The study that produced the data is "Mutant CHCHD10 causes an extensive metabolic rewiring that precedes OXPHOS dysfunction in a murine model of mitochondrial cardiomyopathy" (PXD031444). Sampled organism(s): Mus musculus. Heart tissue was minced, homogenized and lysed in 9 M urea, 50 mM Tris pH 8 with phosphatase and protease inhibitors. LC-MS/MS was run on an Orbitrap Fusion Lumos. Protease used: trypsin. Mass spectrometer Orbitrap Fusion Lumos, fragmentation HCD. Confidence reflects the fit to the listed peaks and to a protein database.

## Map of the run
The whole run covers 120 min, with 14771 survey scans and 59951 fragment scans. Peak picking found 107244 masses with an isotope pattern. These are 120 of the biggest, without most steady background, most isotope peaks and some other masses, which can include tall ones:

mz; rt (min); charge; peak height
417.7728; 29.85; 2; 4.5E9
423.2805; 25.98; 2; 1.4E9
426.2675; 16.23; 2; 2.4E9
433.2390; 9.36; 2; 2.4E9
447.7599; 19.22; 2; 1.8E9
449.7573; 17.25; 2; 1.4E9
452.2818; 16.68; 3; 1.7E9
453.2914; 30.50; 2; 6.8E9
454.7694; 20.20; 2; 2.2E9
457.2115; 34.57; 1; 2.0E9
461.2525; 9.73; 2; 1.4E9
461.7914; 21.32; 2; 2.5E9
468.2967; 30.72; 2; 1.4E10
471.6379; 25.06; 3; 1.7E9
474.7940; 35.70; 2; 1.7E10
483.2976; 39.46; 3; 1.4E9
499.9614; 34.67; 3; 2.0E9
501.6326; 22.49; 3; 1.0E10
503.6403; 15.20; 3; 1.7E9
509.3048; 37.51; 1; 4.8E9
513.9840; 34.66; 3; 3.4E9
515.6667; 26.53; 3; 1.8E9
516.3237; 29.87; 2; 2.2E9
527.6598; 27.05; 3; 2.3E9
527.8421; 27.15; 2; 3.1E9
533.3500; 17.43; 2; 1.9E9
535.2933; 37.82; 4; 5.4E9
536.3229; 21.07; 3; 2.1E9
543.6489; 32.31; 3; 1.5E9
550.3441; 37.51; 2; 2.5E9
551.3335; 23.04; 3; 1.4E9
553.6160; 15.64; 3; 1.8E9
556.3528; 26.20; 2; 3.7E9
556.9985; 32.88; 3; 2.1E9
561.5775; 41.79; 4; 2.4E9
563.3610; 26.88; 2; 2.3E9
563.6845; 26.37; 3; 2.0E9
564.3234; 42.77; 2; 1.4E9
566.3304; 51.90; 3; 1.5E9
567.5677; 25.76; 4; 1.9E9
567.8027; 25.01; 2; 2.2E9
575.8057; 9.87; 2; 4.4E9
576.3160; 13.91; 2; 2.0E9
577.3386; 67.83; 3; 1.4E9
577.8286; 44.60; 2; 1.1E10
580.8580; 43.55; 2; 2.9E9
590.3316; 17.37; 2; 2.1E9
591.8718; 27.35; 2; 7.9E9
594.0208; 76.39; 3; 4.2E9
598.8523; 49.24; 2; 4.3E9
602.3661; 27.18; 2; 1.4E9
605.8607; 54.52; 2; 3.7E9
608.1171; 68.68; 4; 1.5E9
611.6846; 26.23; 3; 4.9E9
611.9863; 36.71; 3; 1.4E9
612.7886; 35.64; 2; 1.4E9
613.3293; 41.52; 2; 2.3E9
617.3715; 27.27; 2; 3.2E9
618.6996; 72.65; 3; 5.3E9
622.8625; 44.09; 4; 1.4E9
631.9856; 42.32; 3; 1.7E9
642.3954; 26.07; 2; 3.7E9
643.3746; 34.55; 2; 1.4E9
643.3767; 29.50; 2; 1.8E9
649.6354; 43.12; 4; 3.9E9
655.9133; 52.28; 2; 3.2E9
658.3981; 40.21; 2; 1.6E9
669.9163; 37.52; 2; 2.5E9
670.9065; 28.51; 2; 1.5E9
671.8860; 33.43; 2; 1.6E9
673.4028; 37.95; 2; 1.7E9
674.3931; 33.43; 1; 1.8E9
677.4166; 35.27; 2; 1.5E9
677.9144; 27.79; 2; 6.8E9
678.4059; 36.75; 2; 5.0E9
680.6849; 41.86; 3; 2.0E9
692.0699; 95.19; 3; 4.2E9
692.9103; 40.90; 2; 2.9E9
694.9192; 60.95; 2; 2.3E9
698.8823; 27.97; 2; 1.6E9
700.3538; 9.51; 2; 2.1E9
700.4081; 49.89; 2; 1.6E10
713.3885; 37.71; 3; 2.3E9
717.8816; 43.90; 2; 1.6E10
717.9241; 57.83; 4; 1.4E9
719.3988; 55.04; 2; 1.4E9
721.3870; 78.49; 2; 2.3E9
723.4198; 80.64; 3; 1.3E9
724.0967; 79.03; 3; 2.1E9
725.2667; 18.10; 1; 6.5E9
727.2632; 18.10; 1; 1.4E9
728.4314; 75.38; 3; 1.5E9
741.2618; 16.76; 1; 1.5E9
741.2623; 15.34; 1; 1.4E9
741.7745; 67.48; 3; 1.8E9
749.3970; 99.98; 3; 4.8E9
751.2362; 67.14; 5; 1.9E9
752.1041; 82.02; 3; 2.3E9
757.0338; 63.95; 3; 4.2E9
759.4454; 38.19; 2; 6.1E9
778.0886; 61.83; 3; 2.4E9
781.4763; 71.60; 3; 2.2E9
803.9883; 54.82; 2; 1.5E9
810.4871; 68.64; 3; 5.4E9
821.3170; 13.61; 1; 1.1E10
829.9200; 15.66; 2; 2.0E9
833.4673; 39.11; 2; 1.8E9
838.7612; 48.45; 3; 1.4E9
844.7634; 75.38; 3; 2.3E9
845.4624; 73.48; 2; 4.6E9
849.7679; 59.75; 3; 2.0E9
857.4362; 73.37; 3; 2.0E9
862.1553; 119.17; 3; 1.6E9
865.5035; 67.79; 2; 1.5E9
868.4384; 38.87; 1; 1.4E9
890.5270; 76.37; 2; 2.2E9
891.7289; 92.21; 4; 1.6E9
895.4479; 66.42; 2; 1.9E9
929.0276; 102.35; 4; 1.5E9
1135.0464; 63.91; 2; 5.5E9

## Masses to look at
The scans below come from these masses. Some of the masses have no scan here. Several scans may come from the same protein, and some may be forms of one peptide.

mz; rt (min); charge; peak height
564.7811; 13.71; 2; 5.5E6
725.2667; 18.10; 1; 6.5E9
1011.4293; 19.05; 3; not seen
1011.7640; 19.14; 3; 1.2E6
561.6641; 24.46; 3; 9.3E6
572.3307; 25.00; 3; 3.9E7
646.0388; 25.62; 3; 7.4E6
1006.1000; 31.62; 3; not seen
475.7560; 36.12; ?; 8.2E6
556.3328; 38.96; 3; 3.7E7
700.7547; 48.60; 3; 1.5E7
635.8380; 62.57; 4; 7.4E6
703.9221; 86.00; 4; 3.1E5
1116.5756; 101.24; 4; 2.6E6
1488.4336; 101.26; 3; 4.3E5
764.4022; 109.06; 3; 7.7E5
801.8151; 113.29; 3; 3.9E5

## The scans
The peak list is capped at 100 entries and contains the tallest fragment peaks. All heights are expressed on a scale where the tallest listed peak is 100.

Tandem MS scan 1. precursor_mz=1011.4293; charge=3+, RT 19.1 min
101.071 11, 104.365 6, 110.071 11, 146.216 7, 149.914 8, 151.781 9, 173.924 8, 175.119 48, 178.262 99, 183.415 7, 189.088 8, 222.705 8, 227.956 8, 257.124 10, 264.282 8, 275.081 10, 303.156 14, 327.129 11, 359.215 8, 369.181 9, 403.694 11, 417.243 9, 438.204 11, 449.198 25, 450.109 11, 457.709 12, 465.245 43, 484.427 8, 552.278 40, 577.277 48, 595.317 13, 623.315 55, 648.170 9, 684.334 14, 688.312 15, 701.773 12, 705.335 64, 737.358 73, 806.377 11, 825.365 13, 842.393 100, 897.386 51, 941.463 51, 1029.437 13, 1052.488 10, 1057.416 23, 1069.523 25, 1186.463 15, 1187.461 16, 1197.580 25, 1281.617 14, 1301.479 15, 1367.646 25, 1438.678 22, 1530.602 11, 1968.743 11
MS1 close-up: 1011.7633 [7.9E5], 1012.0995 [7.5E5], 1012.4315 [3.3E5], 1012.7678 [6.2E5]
Candidate sequences: {"[TMTpro]-C[Carbamidomethyl]SANC[Carbamidomethyl]C[Carbamidomethyl]EDTQASM[Oxidation]QQVHQC[Carbamidomethyl]IER": "99%"}
Protein: Protein FAM136A (Fam136a, Q9CR98)
Ions assigned: 101.071 immonium Q, 110.071 immonium H, 175.119 y1, 257.124 internal QQ, 275.081 internal NC[Carbamidomethyl], 417.243 y3, 450.109 internal C[Carbamidomethyl]C[Carbamidomethyl]E, 465.245 b1, 552.278 b2, 577.277 y4, 595.317 a3, 623.315 b3, 688.312 y5-NH3, 705.335 y5, 737.358 b4, 825.365 y6-NH3, 842.393 y6, 897.386 b5, 941.463 y7, 1052.488 y8-NH3, 1057.416 b6, 1069.523 y8, 1186.463 b7, 1187.461 b7 M+1, 1197.580 y9, 1301.479 b8, 1367.646 y11-CH4SO, 1438.678 y12-CH4SO, 1530.602 b10

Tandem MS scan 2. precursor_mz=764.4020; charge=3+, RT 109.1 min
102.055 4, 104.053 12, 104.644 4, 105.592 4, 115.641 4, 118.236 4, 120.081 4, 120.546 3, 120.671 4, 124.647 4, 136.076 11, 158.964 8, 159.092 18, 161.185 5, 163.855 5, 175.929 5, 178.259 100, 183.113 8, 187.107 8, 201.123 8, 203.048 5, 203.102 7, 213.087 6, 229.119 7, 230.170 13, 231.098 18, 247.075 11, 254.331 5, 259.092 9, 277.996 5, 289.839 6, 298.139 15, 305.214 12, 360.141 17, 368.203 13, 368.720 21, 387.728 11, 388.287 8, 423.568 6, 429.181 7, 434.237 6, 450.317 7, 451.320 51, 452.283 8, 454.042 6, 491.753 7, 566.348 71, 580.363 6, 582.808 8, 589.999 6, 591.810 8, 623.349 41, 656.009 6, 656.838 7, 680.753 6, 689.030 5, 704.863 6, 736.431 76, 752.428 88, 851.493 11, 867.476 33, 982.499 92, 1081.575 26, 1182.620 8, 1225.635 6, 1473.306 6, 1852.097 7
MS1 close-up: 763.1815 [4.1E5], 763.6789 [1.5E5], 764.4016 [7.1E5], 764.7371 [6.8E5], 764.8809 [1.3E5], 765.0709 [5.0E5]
Candidate sequences: {"[TMTpro]-FGNLMDVTEEVWDK[TMTpro]": "99%"}
Protein: Dehydrogenase/reductase SDR family member 4 (Dhrs4, Q99LB2)
Ions assigned: 102.055 immonium E, 104.053 immonium M, 120.081 immonium F, 159.092 immonium W, 183.113 internal VT-H2O, 201.123 internal VT, 203.102 internal TE-CO, 213.087 internal TE-H2O, 229.119 internal EV, 231.098 internal TE, 247.075 internal MD, 259.092 internal EE, 305.214 tag ion, 360.141 internal TEE, 368.203 y3-NH3 2+, 451.320 y1, 452.283 b1, 566.348 y2, 623.349 b3, 736.431 b4, 752.428 y3, 851.493 y4, 867.476 b5, 982.499 b6, 1081.575 b7, 1182.620 b8

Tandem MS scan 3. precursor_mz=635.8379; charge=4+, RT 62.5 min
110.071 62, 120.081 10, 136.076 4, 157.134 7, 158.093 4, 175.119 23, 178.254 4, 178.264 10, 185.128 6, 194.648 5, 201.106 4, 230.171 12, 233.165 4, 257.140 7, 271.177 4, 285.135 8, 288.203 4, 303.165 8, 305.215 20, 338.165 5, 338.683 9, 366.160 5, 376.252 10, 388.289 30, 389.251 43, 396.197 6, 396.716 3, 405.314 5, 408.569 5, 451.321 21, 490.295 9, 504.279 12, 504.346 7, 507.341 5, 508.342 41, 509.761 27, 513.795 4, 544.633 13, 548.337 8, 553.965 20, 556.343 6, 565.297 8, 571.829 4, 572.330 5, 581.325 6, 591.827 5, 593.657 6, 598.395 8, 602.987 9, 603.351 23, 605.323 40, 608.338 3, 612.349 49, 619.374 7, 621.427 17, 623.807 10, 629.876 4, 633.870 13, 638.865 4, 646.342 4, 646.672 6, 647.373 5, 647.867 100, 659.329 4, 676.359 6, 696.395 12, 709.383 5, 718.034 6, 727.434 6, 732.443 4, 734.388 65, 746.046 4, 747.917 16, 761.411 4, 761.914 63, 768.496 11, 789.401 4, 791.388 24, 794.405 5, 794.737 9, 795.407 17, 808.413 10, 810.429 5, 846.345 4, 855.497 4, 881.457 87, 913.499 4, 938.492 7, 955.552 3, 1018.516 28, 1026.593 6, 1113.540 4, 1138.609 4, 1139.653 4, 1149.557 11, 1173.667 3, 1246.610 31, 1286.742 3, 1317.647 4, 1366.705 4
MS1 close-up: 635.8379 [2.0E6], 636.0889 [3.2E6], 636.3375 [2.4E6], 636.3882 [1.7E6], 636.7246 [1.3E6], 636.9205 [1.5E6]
Candidate sequences: {"[TMTpro]-ANDADK[TMTpro]APMHFMVDTLR": "99%"}
Protein: Serine hydrolase-like protein (Serhl, Q9EPB5)
Ions assigned: 110.071 immonium H, 120.081 immonium F, 158.093 y1-NH3, 175.119 y1, 257.140 internal HF-CO, 271.177 y2-NH3, 285.135 internal HF, 288.203 y2, 305.215 tag ion, 366.160 internal PMH, 376.252 b1, 389.251 y3, 490.295 b2, 504.279 y4, 504.346 internal K[TMTpro]A, 509.761 y8 2+, 548.337 internal DK[TMTpro], 553.965 b10 3+, 602.987 b11 3+, 603.351 y5, 605.323 b3, 612.349 b6 2+, 619.374 internal ADK[TMTpro], 623.807 y10 2+, 638.865 b7-H2O 2+, 646.672 b12 3+, 647.867 b7 2+, 659.329 y11 2+, 676.359 b4, 696.395 b8 2+, 718.034 b14 3+, 732.443 internal K[TMTpro]APM, 734.388 y6, 761.914 b9 2+, 791.388 b5, 881.457 y7, 1018.516 y8, 1149.557 y9, 1246.610 y10, 1317.647 y11

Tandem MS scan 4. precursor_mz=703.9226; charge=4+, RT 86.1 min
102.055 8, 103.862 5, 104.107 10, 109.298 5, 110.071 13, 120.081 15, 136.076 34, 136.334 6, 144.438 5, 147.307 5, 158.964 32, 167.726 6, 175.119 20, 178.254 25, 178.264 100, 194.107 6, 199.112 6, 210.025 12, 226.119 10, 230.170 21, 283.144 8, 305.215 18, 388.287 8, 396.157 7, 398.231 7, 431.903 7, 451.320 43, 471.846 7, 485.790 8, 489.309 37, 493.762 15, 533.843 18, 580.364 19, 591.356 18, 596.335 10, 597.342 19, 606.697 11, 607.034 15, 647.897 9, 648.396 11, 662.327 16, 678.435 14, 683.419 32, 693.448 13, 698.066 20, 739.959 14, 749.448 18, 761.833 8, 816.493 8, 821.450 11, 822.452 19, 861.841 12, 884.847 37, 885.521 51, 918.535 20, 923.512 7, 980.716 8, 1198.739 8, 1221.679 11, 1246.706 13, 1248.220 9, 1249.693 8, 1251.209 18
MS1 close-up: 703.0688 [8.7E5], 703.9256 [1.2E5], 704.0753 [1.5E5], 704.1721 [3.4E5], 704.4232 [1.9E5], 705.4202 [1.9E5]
Candidate sequences: {"[TMTpro]-TK[TMTpro]LDDLALLEDLEK[TMTpro]QR": "99%"}
Protein: Serine/threonine-protein kinase PRP4 homolog (Prp4k, Q61136)
Ions assigned: 102.055 immonium E, 175.119 y1, 305.215 tag ion, 489.309 y5 2+, 533.843 b4 2+, 591.356 b5 2+, 647.897 b6 2+, 648.396 b6 2+ M+1, 683.419 b7 2+, 739.959 b8 2+, 816.493 y11 2+, 918.535 b11 2+, 1221.679 y7

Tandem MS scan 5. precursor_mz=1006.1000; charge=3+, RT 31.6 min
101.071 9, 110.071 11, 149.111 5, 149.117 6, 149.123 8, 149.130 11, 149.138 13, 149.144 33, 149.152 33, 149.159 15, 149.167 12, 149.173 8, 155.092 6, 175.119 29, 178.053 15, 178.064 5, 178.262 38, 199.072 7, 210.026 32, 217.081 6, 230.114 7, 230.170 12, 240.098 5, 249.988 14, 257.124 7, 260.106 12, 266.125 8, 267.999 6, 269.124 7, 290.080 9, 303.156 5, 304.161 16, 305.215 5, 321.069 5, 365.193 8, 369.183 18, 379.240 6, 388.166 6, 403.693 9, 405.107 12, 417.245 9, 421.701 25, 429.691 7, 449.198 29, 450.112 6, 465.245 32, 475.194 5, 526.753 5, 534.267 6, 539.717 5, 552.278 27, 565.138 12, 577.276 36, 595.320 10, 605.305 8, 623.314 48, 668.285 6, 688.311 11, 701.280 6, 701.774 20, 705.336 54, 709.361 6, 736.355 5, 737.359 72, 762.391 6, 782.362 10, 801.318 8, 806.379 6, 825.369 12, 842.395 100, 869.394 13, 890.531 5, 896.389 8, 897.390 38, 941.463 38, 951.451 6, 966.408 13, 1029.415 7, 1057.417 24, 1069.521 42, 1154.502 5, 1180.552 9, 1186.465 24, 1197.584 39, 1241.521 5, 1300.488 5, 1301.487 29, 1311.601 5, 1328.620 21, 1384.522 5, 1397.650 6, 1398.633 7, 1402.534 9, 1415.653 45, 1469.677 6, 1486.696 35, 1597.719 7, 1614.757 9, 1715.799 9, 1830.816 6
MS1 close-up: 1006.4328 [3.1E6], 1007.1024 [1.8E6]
Against scan 1, this peptide measures about 15.99 Da lighter. The peaks in common include that scan's y1, y3, y4, y5, y6, y7, y8 and y9.
Candidate sequences: {"[TMTpro]-C[Carbamidomethyl]SANC[Carbamidomethyl]C[Carbamidomethyl]EDTQASMQQVHQC[Carbamidomethyl]IER": "99%"}
Protein: Protein FAM136A (Fam136a, Q9CR98)
Ions assigned: 101.071 immonium Q, 110.071 immonium H, 175.119 y1, 199.072 internal DT-H2O, 217.081 internal DT, 230.114 internal TQ, 257.124 internal QQ, 260.106 internal MQ, 266.125 internal HQ, 290.080 internal C[Carbamidomethyl]E, 304.161 y2, 305.215 tag ion, 321.069 internal C[Carbamidomethyl]C[Carbamidomethyl], 365.193 internal QVH, 388.166 internal MQQ, 405.107 internal C[Carbamidomethyl]ED, 417.245 y3, 421.701 y6 2+, 450.112 internal C[Carbamidomethyl]C[Carbamidomethyl]E, 465.245 b1, 475.194 internal SMQQ, 526.753 y8-NH3 2+, 534.267 b2-H2O, 552.278 b2, 565.138 internal C[Carbamidomethyl]C[Carbamidomethyl]ED, 577.276 y4, 595.320 a3, 605.305 b3-H2O, 623.314 b3, 688.311 y5-NH3, 705.336 y5, 709.361 a4, 737.359 b4, 825.369 y6-NH3, 842.395 y6, 869.394 a5, 897.390 b5, 941.463 y7, 1057.417 b6, 1069.521 y8, 1180.552 y9-NH3, 1186.465 b7, 1197.584 y9, 1301.487 b8, 1311.601 y10-NH3, 1328.620 y10, 1384.522 b9-H2O, 1397.650 y11-H2O, 1398.633 y11-NH3, 1402.534 b9, 1415.653 y11, 1469.677 y12-NH3, 1486.696 y12, 1597.719 y13-NH3, 1614.757 y13, 1715.799 y14, 1830.816 y15

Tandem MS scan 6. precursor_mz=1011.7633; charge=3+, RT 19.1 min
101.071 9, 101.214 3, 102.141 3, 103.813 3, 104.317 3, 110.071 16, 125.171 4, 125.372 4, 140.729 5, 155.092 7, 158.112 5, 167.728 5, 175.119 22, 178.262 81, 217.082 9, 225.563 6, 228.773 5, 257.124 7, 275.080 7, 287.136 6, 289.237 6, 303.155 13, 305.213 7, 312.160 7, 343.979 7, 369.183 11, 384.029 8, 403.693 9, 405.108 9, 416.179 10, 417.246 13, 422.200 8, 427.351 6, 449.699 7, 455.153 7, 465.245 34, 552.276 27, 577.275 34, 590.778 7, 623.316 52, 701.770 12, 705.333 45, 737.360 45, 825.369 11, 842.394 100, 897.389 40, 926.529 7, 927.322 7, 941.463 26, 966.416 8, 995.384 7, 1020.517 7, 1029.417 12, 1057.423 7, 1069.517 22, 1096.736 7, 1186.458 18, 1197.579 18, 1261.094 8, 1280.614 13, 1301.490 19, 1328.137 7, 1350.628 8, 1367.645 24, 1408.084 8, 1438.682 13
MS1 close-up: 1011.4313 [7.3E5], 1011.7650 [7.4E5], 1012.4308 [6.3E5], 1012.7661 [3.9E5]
Candidate sequences: {"[TMTpro]-C[Carbamidomethyl]SANC[Carbamidomethyl]C[Carbamidomethyl]EDTQASM[Oxidation]QQVHQC[Carbamidomethyl]IER isolated at M+1": "98%"}
Protein: Protein FAM136A (Fam136a, Q9CR98)
Ions assigned: 101.071 immonium Q, 110.071 immonium H, 175.119 y1, 217.082 internal DT, 257.124 internal QQ, 275.080 internal NC[Carbamidomethyl], 287.136 y2-NH3, 305.213 tag ion, 405.108 internal C[Carbamidomethyl]ED, 416.179 internal DTQA, 417.246 y3, 465.245 b1, 552.276 b2, 577.275 y4, 590.778 y9-NH3 2+, 623.316 b3, 705.333 y5, 737.360 b4, 825.369 y6-NH3, 842.394 y6, 897.389 b5, 941.463 y7, 1029.417 a6, 1057.423 b6, 1069.517 y8, 1186.458 b7, 1197.579 y9, 1280.614 y10-CH4SO, 1301.490 b8, 1367.645 y11-CH4SO, 1438.682 y12-CH4SO

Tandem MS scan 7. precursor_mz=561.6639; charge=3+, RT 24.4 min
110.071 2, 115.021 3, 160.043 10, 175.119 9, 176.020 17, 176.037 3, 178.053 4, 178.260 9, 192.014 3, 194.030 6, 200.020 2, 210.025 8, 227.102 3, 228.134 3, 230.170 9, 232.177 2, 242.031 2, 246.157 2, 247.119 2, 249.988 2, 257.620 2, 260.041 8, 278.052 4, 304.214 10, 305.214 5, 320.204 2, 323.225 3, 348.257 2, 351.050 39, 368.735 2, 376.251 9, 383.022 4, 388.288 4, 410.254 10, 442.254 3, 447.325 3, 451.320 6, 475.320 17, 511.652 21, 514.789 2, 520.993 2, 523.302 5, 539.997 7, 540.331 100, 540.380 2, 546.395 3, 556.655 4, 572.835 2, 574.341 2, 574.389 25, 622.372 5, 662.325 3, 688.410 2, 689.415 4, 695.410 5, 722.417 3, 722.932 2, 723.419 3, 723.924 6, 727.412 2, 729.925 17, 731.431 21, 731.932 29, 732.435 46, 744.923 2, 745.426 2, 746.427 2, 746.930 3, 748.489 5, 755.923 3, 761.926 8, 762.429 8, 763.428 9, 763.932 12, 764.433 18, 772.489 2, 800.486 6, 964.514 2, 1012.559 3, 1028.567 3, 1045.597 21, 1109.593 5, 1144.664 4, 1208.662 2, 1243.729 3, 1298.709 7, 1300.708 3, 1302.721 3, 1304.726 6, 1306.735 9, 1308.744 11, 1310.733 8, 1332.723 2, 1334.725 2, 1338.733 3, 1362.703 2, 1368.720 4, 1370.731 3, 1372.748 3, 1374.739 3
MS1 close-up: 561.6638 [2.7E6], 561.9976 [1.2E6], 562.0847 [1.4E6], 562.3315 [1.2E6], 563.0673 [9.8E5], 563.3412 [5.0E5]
Candidate sequences: {"[TMTpro]-AVVPEM[Oxidation]EK[TMTpro]R": "90%"}
Protein: Dehydrogenase/reductase SDR family member 4 (Dhrs4, Q99LB2)
Ions assigned: 175.119 y1, 304.214 y2 2+, 305.214 tag ion, 348.257 a1, 368.735 y3 2+, 376.251 b1, 410.254 y4-CH4SO 2+, 442.254 y4 2+, 447.325 a2, 475.320 b2, 540.331 p-CH4SO 3+, 546.395 a3, 574.389 b3, 746.427 b8-NH3 2+, 746.930 b8-NH3 2+ M+1, 772.489 a5, 800.486 b5, 1012.559 b7-CH4SO, 1045.597 y6-CH4SO, 1109.593 y6, 1144.664 y7-CH4SO, 1208.662 y7, 1243.729 y8-CH4SO

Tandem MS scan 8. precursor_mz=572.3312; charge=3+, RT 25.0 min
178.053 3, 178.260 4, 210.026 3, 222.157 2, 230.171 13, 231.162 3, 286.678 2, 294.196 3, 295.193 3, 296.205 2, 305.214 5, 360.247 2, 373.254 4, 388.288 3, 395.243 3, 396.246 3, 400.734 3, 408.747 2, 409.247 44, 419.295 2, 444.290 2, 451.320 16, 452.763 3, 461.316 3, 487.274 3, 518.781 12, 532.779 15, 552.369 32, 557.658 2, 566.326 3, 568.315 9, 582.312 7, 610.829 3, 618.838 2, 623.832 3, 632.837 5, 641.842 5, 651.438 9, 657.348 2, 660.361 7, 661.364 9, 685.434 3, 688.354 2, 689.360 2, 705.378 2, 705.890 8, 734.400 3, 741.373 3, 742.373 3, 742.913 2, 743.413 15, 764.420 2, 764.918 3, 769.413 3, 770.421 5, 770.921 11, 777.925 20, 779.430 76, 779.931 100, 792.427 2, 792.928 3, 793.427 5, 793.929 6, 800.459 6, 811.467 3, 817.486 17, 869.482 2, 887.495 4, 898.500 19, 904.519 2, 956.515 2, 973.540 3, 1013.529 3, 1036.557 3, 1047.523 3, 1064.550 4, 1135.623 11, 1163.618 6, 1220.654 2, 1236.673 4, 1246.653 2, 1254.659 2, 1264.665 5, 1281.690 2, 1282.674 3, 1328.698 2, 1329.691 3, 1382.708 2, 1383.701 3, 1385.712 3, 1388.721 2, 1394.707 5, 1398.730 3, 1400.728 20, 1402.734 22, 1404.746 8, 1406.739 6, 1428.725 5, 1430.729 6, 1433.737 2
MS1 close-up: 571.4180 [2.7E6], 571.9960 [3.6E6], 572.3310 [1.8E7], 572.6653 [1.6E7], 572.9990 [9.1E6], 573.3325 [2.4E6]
Candidate sequences: {"[TMTpro]-RQLDSC[Carbamidomethyl]VTK[TMTpro]": "99%"}
Protein: Protein FAM136A (Fam136a, Q9CR98)
Ions assigned: 231.162 b1 2+, 286.678 b2-NH3 2+, 295.193 b2 2+, 305.214 tag ion, 400.734 b4-NH3 2+, 409.247 b4 2+, 451.320 y1, 452.763 b5 2+, 461.316 b1, 532.779 b6 2+, 552.369 y2, 566.326 p-H2O 3+, 582.312 b7 2+, 618.838 y8-H2O 2+, 623.832 b8-H2O 2+, 632.837 b8 2+, 651.438 y3, 685.434 b3-NH3, 800.459 b4-NH3, 811.467 y4, 817.486 b4, 887.495 b5-NH3, 898.500 y5, 904.519 b5, 1013.529 y6, 1036.557 a6, 1047.523 b6-NH3, 1064.550 b6, 1135.623 a7, 1163.618 b7, 1236.673 a8, 1246.653 b8-H2O, 1254.659 y8, 1264.665 b8

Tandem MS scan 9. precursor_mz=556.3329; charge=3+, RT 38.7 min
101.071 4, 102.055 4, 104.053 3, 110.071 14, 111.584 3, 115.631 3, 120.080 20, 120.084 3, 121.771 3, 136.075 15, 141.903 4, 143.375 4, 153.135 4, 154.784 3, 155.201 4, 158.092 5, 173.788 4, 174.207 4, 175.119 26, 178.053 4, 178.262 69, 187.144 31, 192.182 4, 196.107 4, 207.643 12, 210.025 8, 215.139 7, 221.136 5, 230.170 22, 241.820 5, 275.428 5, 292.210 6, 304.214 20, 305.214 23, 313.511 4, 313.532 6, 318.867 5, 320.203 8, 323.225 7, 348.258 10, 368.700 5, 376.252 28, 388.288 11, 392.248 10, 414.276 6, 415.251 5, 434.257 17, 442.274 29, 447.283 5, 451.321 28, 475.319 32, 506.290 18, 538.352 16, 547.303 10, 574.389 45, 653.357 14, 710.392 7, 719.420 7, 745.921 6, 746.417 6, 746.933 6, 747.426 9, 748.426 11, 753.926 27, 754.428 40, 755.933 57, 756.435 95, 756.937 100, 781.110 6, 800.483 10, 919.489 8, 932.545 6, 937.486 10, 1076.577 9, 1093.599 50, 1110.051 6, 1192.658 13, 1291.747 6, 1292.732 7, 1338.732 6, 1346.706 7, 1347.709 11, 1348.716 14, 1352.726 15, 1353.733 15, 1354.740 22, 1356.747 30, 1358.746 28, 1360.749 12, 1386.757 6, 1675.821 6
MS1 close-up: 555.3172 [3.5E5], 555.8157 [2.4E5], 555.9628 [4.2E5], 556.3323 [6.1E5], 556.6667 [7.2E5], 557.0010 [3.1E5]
Relative to scan 7, the neutral mass is about 15.99 Da lighter. Recurring here: that scan's b1, b2, b3, b5, y1 and y2 2+. Shifted by that mass, divided by the ion's charge: scan 7's y4 2+ to 434.257, y6 to 1093.599, y7 to 1192.658.
Candidate sequences: {"[TMTpro]-AVVPEMEK[TMTpro]R": "99%"}
Protein: Dehydrogenase/reductase SDR family member 4 (Dhrs4, Q99LB2)
Ions assigned: 102.055 immonium E, 104.053 immonium M, 158.092 y1-NH3, 175.119 y1, 304.214 y2 2+, 305.214 tag ion, 348.258 a1, 376.252 b1, 434.257 y4 2+, 475.319 b2, 547.303 y6 2+, 574.389 b3, 746.933 b8 2+, 800.483 b5, 919.489 internal PEMEK[TMTpro], 1076.577 y6-NH3, 1093.599 y6, 1192.658 y7, 1291.747 y8

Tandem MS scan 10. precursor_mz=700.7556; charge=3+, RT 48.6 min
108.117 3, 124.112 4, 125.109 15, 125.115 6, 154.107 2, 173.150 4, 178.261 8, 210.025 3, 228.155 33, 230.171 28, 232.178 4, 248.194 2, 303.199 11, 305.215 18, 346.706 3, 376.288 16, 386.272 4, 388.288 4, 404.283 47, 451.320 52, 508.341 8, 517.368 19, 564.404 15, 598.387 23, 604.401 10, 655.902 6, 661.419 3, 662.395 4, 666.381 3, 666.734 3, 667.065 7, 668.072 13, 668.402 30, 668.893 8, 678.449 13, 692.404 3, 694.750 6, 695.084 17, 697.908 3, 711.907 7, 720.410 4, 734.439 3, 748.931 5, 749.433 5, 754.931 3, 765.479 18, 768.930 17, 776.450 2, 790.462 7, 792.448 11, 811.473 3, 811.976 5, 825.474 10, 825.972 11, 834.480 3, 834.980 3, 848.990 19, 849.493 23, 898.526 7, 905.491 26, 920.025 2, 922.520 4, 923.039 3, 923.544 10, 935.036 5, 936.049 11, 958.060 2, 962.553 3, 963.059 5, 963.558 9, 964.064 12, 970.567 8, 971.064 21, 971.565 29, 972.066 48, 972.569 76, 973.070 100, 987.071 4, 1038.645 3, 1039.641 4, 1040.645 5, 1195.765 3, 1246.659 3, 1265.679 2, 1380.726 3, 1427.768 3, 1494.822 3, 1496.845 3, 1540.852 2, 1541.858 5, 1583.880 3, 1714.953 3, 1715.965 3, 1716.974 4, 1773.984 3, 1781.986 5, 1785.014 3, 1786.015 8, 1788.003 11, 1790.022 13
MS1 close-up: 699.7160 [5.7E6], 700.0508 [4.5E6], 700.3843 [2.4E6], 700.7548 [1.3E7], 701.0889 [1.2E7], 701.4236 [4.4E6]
Candidate sequences: {"[TMTpro]-VLSINVTATAMMIK[TMTpro]": "85%", "other": "15%"}
Protein: Dehydrogenase/reductase SDR family member 4 (Dhrs4, Q99LB2)
Ions assigned: 305.215 tag ion, 376.288 a1, 404.283 b1, 451.320 y1, 517.368 b2, 564.404 y2, 604.401 b3, 694.750 p-H2O 3+, 695.084 p-NH3 3+, 748.931 y11 2+, 749.433 y11 2+ M+1, 792.448 y12 2+, 848.990 y13 2+, 849.493 y13 2+ M+1, 1496.845 y11, 1583.880 y12

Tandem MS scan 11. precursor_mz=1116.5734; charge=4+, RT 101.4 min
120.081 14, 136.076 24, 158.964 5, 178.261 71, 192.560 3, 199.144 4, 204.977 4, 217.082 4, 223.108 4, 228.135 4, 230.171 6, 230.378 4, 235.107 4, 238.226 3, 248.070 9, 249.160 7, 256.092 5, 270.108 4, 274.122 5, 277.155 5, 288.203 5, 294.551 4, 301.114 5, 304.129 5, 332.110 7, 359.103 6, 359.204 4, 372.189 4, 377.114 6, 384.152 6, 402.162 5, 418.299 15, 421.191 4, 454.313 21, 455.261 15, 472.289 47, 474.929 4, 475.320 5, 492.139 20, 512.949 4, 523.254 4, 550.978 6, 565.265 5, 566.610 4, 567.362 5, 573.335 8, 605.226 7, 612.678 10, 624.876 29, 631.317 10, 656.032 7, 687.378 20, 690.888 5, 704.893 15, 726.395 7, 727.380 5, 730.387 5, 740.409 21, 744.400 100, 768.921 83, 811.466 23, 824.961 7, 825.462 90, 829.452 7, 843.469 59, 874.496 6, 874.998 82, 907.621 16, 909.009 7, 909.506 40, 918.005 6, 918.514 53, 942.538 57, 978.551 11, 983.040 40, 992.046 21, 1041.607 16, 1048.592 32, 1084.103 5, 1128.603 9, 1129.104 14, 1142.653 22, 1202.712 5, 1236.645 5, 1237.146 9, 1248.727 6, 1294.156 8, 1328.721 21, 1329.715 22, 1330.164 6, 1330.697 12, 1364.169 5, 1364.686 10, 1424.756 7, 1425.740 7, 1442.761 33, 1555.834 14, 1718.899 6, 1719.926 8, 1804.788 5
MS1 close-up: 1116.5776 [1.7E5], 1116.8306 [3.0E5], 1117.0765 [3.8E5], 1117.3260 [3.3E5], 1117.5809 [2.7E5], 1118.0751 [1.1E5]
Candidate sequences: {"[TMTpro]-LGK[TMTpro]PEDC[Carbamidomethyl]AGIVSFLC[Carbamidomethyl]SEDASYINGETVVVGGGTPSRL": "99%"}
Protein: Dehydrogenase/reductase SDR family member 4 (Dhrs4, Q99LB2)
Ions assigned: 120.081 immonium F, 136.076 immonium Y, 199.144 internal VV, 217.082 internal SE, 228.135 y4-NH3 2+, 235.107 internal SF, 248.070 internal C[Carbamidomethyl]S, 249.160 internal YI-CO, 274.122 internal LC[Carbamidomethyl], 277.155 internal YI, 288.203 y2, 301.114 internal NGE, 332.110 internal SED, 359.103 internal C[Carbamidomethyl]SE-H2O, 377.114 internal C[Carbamidomethyl]SE, 402.162 internal NGET, 418.299 b1, 421.191 internal FLC[Carbamidomethyl], 454.313 b3 2+, 455.261 y4-NH3, 472.289 y4, 475.320 b2, 492.139 internal C[Carbamidomethyl]SED, 567.362 b5 2+, 573.335 y5, 624.876 b6 2+, 687.378 y7, 704.893 b7 2+, 726.395 y8-H2O, 727.380 y8-NH3, 740.409 b8 2+, 744.400 y8, 768.921 b9 2+, 825.462 b10 2+, 843.469 y9, 874.998 b11 2+, 907.621 b3, 909.506 b12-H2O 2+, 918.514 b12 2+, 942.538 y10, 983.040 b13-H2O 2+, 992.046 b13 2+, 1041.607 y11, 1048.592 b14 2+, 1128.603 b15 2+, 1129.104 b15 2+ M+1, 1142.653 y12, 1236.645 b17 2+, 1237.146 b17 2+ M+1, 1294.156 b18 2+, 1328.721 y14, 1329.715 y14 M+1, 1364.686 b20-NH3 2+, 1424.756 y15-H2O, 1425.740 y15-NH3, 1442.761 y15, 1555.834 y16, 1718.899 y17

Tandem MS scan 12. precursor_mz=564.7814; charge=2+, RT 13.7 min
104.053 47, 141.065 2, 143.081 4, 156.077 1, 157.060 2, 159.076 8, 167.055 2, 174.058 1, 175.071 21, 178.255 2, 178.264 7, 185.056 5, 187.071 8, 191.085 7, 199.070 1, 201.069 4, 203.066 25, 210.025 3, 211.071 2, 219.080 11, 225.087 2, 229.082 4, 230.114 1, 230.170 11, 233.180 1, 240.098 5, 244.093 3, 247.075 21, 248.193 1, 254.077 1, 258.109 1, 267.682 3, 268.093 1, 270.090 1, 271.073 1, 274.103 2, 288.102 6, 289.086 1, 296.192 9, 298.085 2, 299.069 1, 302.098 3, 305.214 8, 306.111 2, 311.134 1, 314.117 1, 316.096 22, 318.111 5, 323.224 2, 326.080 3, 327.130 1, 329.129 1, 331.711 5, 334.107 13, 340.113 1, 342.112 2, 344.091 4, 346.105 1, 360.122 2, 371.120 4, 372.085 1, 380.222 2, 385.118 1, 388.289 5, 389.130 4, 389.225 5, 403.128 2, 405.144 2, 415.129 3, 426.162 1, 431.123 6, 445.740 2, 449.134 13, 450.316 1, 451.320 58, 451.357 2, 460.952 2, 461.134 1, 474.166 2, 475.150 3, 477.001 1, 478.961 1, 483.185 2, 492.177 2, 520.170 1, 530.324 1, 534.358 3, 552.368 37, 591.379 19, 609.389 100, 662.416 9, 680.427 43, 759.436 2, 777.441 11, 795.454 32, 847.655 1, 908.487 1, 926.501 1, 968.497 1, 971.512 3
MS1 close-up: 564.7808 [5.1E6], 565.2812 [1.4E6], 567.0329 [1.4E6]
Candidate sequences: {"DSMDAGTK[TMTpro]": "99%"}
Protein: Protein FAM136A (Fam136a, Q9CR98)
Ions assigned: 104.053 immonium M, 141.065 internal GT-H2O, 159.076 internal GT, 175.071 a2, 185.056 b2-H2O, 187.071 internal DA, 191.085 internal SM-CO, 201.069 internal SM-H2O, 203.066 b2, 219.080 internal SM, 230.114 internal AGT, 244.093 internal DAG, 247.075 internal MD, 305.214 tag ion, 306.111 a3, 316.096 b3-H2O, 318.111 internal MDA, 331.711 y4-H2O 2+, 334.107 b3, 389.225 y5-H2O 2+, 405.144 internal SMDA, 431.123 b4-H2O, 449.134 b4, 451.320 y1, 492.177 a5, 520.170 b5, 534.358 y2-H2O, 552.368 y2, 591.379 y3-H2O, 609.389 y3, 662.416 y4-H2O, 680.427 y4, 777.441 y5-H2O, 795.454 y5, 908.487 y6-H2O, 926.501 y6

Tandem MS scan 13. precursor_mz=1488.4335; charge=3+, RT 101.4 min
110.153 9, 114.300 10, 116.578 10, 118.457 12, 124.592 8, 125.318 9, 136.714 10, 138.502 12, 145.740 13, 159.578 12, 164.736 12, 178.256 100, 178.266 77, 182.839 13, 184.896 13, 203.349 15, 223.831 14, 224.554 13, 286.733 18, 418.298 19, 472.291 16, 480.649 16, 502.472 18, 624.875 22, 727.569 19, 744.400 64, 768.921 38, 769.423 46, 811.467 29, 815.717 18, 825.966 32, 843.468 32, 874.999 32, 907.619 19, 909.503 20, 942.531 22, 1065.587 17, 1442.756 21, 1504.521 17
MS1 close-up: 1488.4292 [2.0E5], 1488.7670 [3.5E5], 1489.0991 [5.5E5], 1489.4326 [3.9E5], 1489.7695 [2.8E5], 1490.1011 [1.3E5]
Same neutral mass as scan 11, in a different charge state and at about the same time. Recurring here: scan 11's b6 2+, b9 2+, b11 2+, y4, y8, y9, y10 and y15.
Candidate sequences: {"[TMTpro]-LGK[TMTpro]PEDC[Carbamidomethyl]AGIVSFLC[Carbamidomethyl]SEDASYINGETVVVGGGTPSRL": "90%"}
Protein: Dehydrogenase/reductase SDR family member 4 (Dhrs4, Q99LB2)
Ions assigned: 418.298 b1, 472.291 y4, 624.875 b6 2+, 744.400 y8, 768.921 b9 2+, 769.423 y16-H2O 2+, 843.468 y9, 874.999 b11 2+, 907.619 b3, 909.503 b12-H2O 2+, 942.531 y10, 1442.756 y15

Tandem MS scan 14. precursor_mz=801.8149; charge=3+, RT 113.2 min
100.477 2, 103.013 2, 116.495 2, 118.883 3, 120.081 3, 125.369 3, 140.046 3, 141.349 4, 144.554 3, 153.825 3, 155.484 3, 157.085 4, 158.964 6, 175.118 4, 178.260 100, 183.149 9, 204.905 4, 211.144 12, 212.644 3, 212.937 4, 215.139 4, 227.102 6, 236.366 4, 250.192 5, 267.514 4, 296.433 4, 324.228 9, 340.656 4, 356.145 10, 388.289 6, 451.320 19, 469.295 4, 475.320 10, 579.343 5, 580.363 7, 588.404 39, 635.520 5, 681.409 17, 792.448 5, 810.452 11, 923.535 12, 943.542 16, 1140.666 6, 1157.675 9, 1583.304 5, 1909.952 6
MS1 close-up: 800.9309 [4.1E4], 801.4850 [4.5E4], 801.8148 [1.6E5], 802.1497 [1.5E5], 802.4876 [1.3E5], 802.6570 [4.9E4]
Candidate sequences: no confident match

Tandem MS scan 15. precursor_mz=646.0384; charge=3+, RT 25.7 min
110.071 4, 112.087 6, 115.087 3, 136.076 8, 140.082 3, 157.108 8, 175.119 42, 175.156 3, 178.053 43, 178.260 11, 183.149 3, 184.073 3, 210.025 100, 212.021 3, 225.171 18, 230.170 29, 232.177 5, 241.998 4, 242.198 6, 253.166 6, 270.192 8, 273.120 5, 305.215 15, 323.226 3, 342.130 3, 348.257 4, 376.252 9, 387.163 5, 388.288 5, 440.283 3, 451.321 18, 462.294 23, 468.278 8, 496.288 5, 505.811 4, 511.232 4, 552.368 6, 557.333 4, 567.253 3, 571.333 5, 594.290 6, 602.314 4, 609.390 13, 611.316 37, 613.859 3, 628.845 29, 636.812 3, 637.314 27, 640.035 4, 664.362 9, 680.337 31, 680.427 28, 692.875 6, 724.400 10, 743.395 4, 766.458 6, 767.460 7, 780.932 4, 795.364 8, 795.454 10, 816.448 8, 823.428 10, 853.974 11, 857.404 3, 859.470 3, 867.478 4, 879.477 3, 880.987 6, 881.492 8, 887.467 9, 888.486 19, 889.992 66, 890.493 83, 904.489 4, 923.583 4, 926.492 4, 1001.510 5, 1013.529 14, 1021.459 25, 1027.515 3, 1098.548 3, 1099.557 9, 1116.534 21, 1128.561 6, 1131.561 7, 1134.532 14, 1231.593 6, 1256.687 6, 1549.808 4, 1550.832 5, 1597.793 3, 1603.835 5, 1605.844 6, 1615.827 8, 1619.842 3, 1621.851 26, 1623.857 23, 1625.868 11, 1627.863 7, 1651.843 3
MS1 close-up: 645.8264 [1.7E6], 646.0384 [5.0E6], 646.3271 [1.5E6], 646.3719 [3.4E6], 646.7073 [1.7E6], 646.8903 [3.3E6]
Compared with scan 12, the neutral mass is about 807.55 Da heavier. The peaks in common include that scan's y1, y2, y3, y4, y5 and y6. Moved by the same mass: scan 12's b4 to 1256.687 (b6 here).
Candidate sequences: {"[TMTpro]-AK[TMTpro]DSMDAGTK[TMTpro]": "99%"}
Protein: Protein FAM136A (Fam136a, Q9CR98)
Ions assigned: 305.215 tag ion, 348.257 a1, 376.252 b1, 451.321 y1, 462.294 b3 2+, 505.811 b4 2+, 552.368 y2, 571.333 b5 2+, 609.390 y3, 628.845 b6 2+, 640.035 p-H2O 3+, 664.362 b7 2+, 680.427 y4, 692.875 b8 2+, 743.395 b9 2+, 780.932 y9 2+, 795.454 y5, 923.583 b3, 926.492 y6, 1013.529 y7, 1128.561 y8, 1256.687 b6

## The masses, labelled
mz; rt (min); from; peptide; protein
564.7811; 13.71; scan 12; DSMDAGTK[TMTpro]; Fam136a
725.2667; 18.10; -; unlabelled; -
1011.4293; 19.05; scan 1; [TMTpro]-C[Carbamidomethyl]SANC[Carbamidomethyl]C[Carbamidomethyl]EDTQASM[Oxidation]QQVHQC[Carbamidomethyl]IER; Fam136a
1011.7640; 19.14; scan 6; [TMTpro]-C[Carbamidomethyl]SANC[Carbamidomethyl]C[Carbamidomethyl]EDTQASM[Oxidation]QQVHQC[Carbamidomethyl]IER isolated at M+1; Fam136a
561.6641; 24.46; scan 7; [TMTpro]-AVVPEM[Oxidation]EK[TMTpro]R; Dhrs4
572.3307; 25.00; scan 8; [TMTpro]-RQLDSC[Carbamidomethyl]VTK[TMTpro]; Fam136a
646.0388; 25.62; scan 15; [TMTpro]-AK[TMTpro]DSMDAGTK[TMTpro]; Fam136a
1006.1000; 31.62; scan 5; [TMTpro]-C[Carbamidomethyl]SANC[Carbamidomethyl]C[Carbamidomethyl]EDTQASMQQVHQC[Carbamidomethyl]IER; Fam136a
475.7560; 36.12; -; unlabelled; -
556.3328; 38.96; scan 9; [TMTpro]-AVVPEMEK[TMTpro]R; Dhrs4
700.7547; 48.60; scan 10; [TMTpro]-VLSINVTATAMMIK[TMTpro]; Dhrs4
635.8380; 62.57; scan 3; [TMTpro]-ANDADK[TMTpro]APMHFMVDTLR; Serhl
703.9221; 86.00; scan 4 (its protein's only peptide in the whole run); [TMTpro]-TK[TMTpro]LDDLALLEDLEK[TMTpro]QR; Prp4k (rests on one peptide)
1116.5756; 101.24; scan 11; [TMTpro]-LGK[TMTpro]PEDC[Carbamidomethyl]AGIVSFLC[Carbamidomethyl]SEDASYINGETVVVGGGTPSRL; Dhrs4
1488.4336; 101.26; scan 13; [TMTpro]-LGK[TMTpro]PEDC[Carbamidomethyl]AGIVSFLC[Carbamidomethyl]SEDASYINGETVVVGGGTPSRL; Dhrs4
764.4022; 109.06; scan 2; [TMTpro]-FGNLMDVTEEVWDK[TMTpro]; Dhrs4
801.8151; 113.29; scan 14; unlabelled; -

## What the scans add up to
- Scans 1, 5, 6, 8, 12 and 15: 4 peptides of Protein FAM136A (Fam136a, Q9CR98). These scans cover residues 35-56, 90-99 and 105-113 of its 138 residues.
- Scans 2, 7, 9, 10, 11 and 13: 4 peptides of Dehydrogenase/reductase SDR family member 4 (Dhrs4, Q99LB2). These scans cover residues 124-160 and 243-279 of its 279 residues.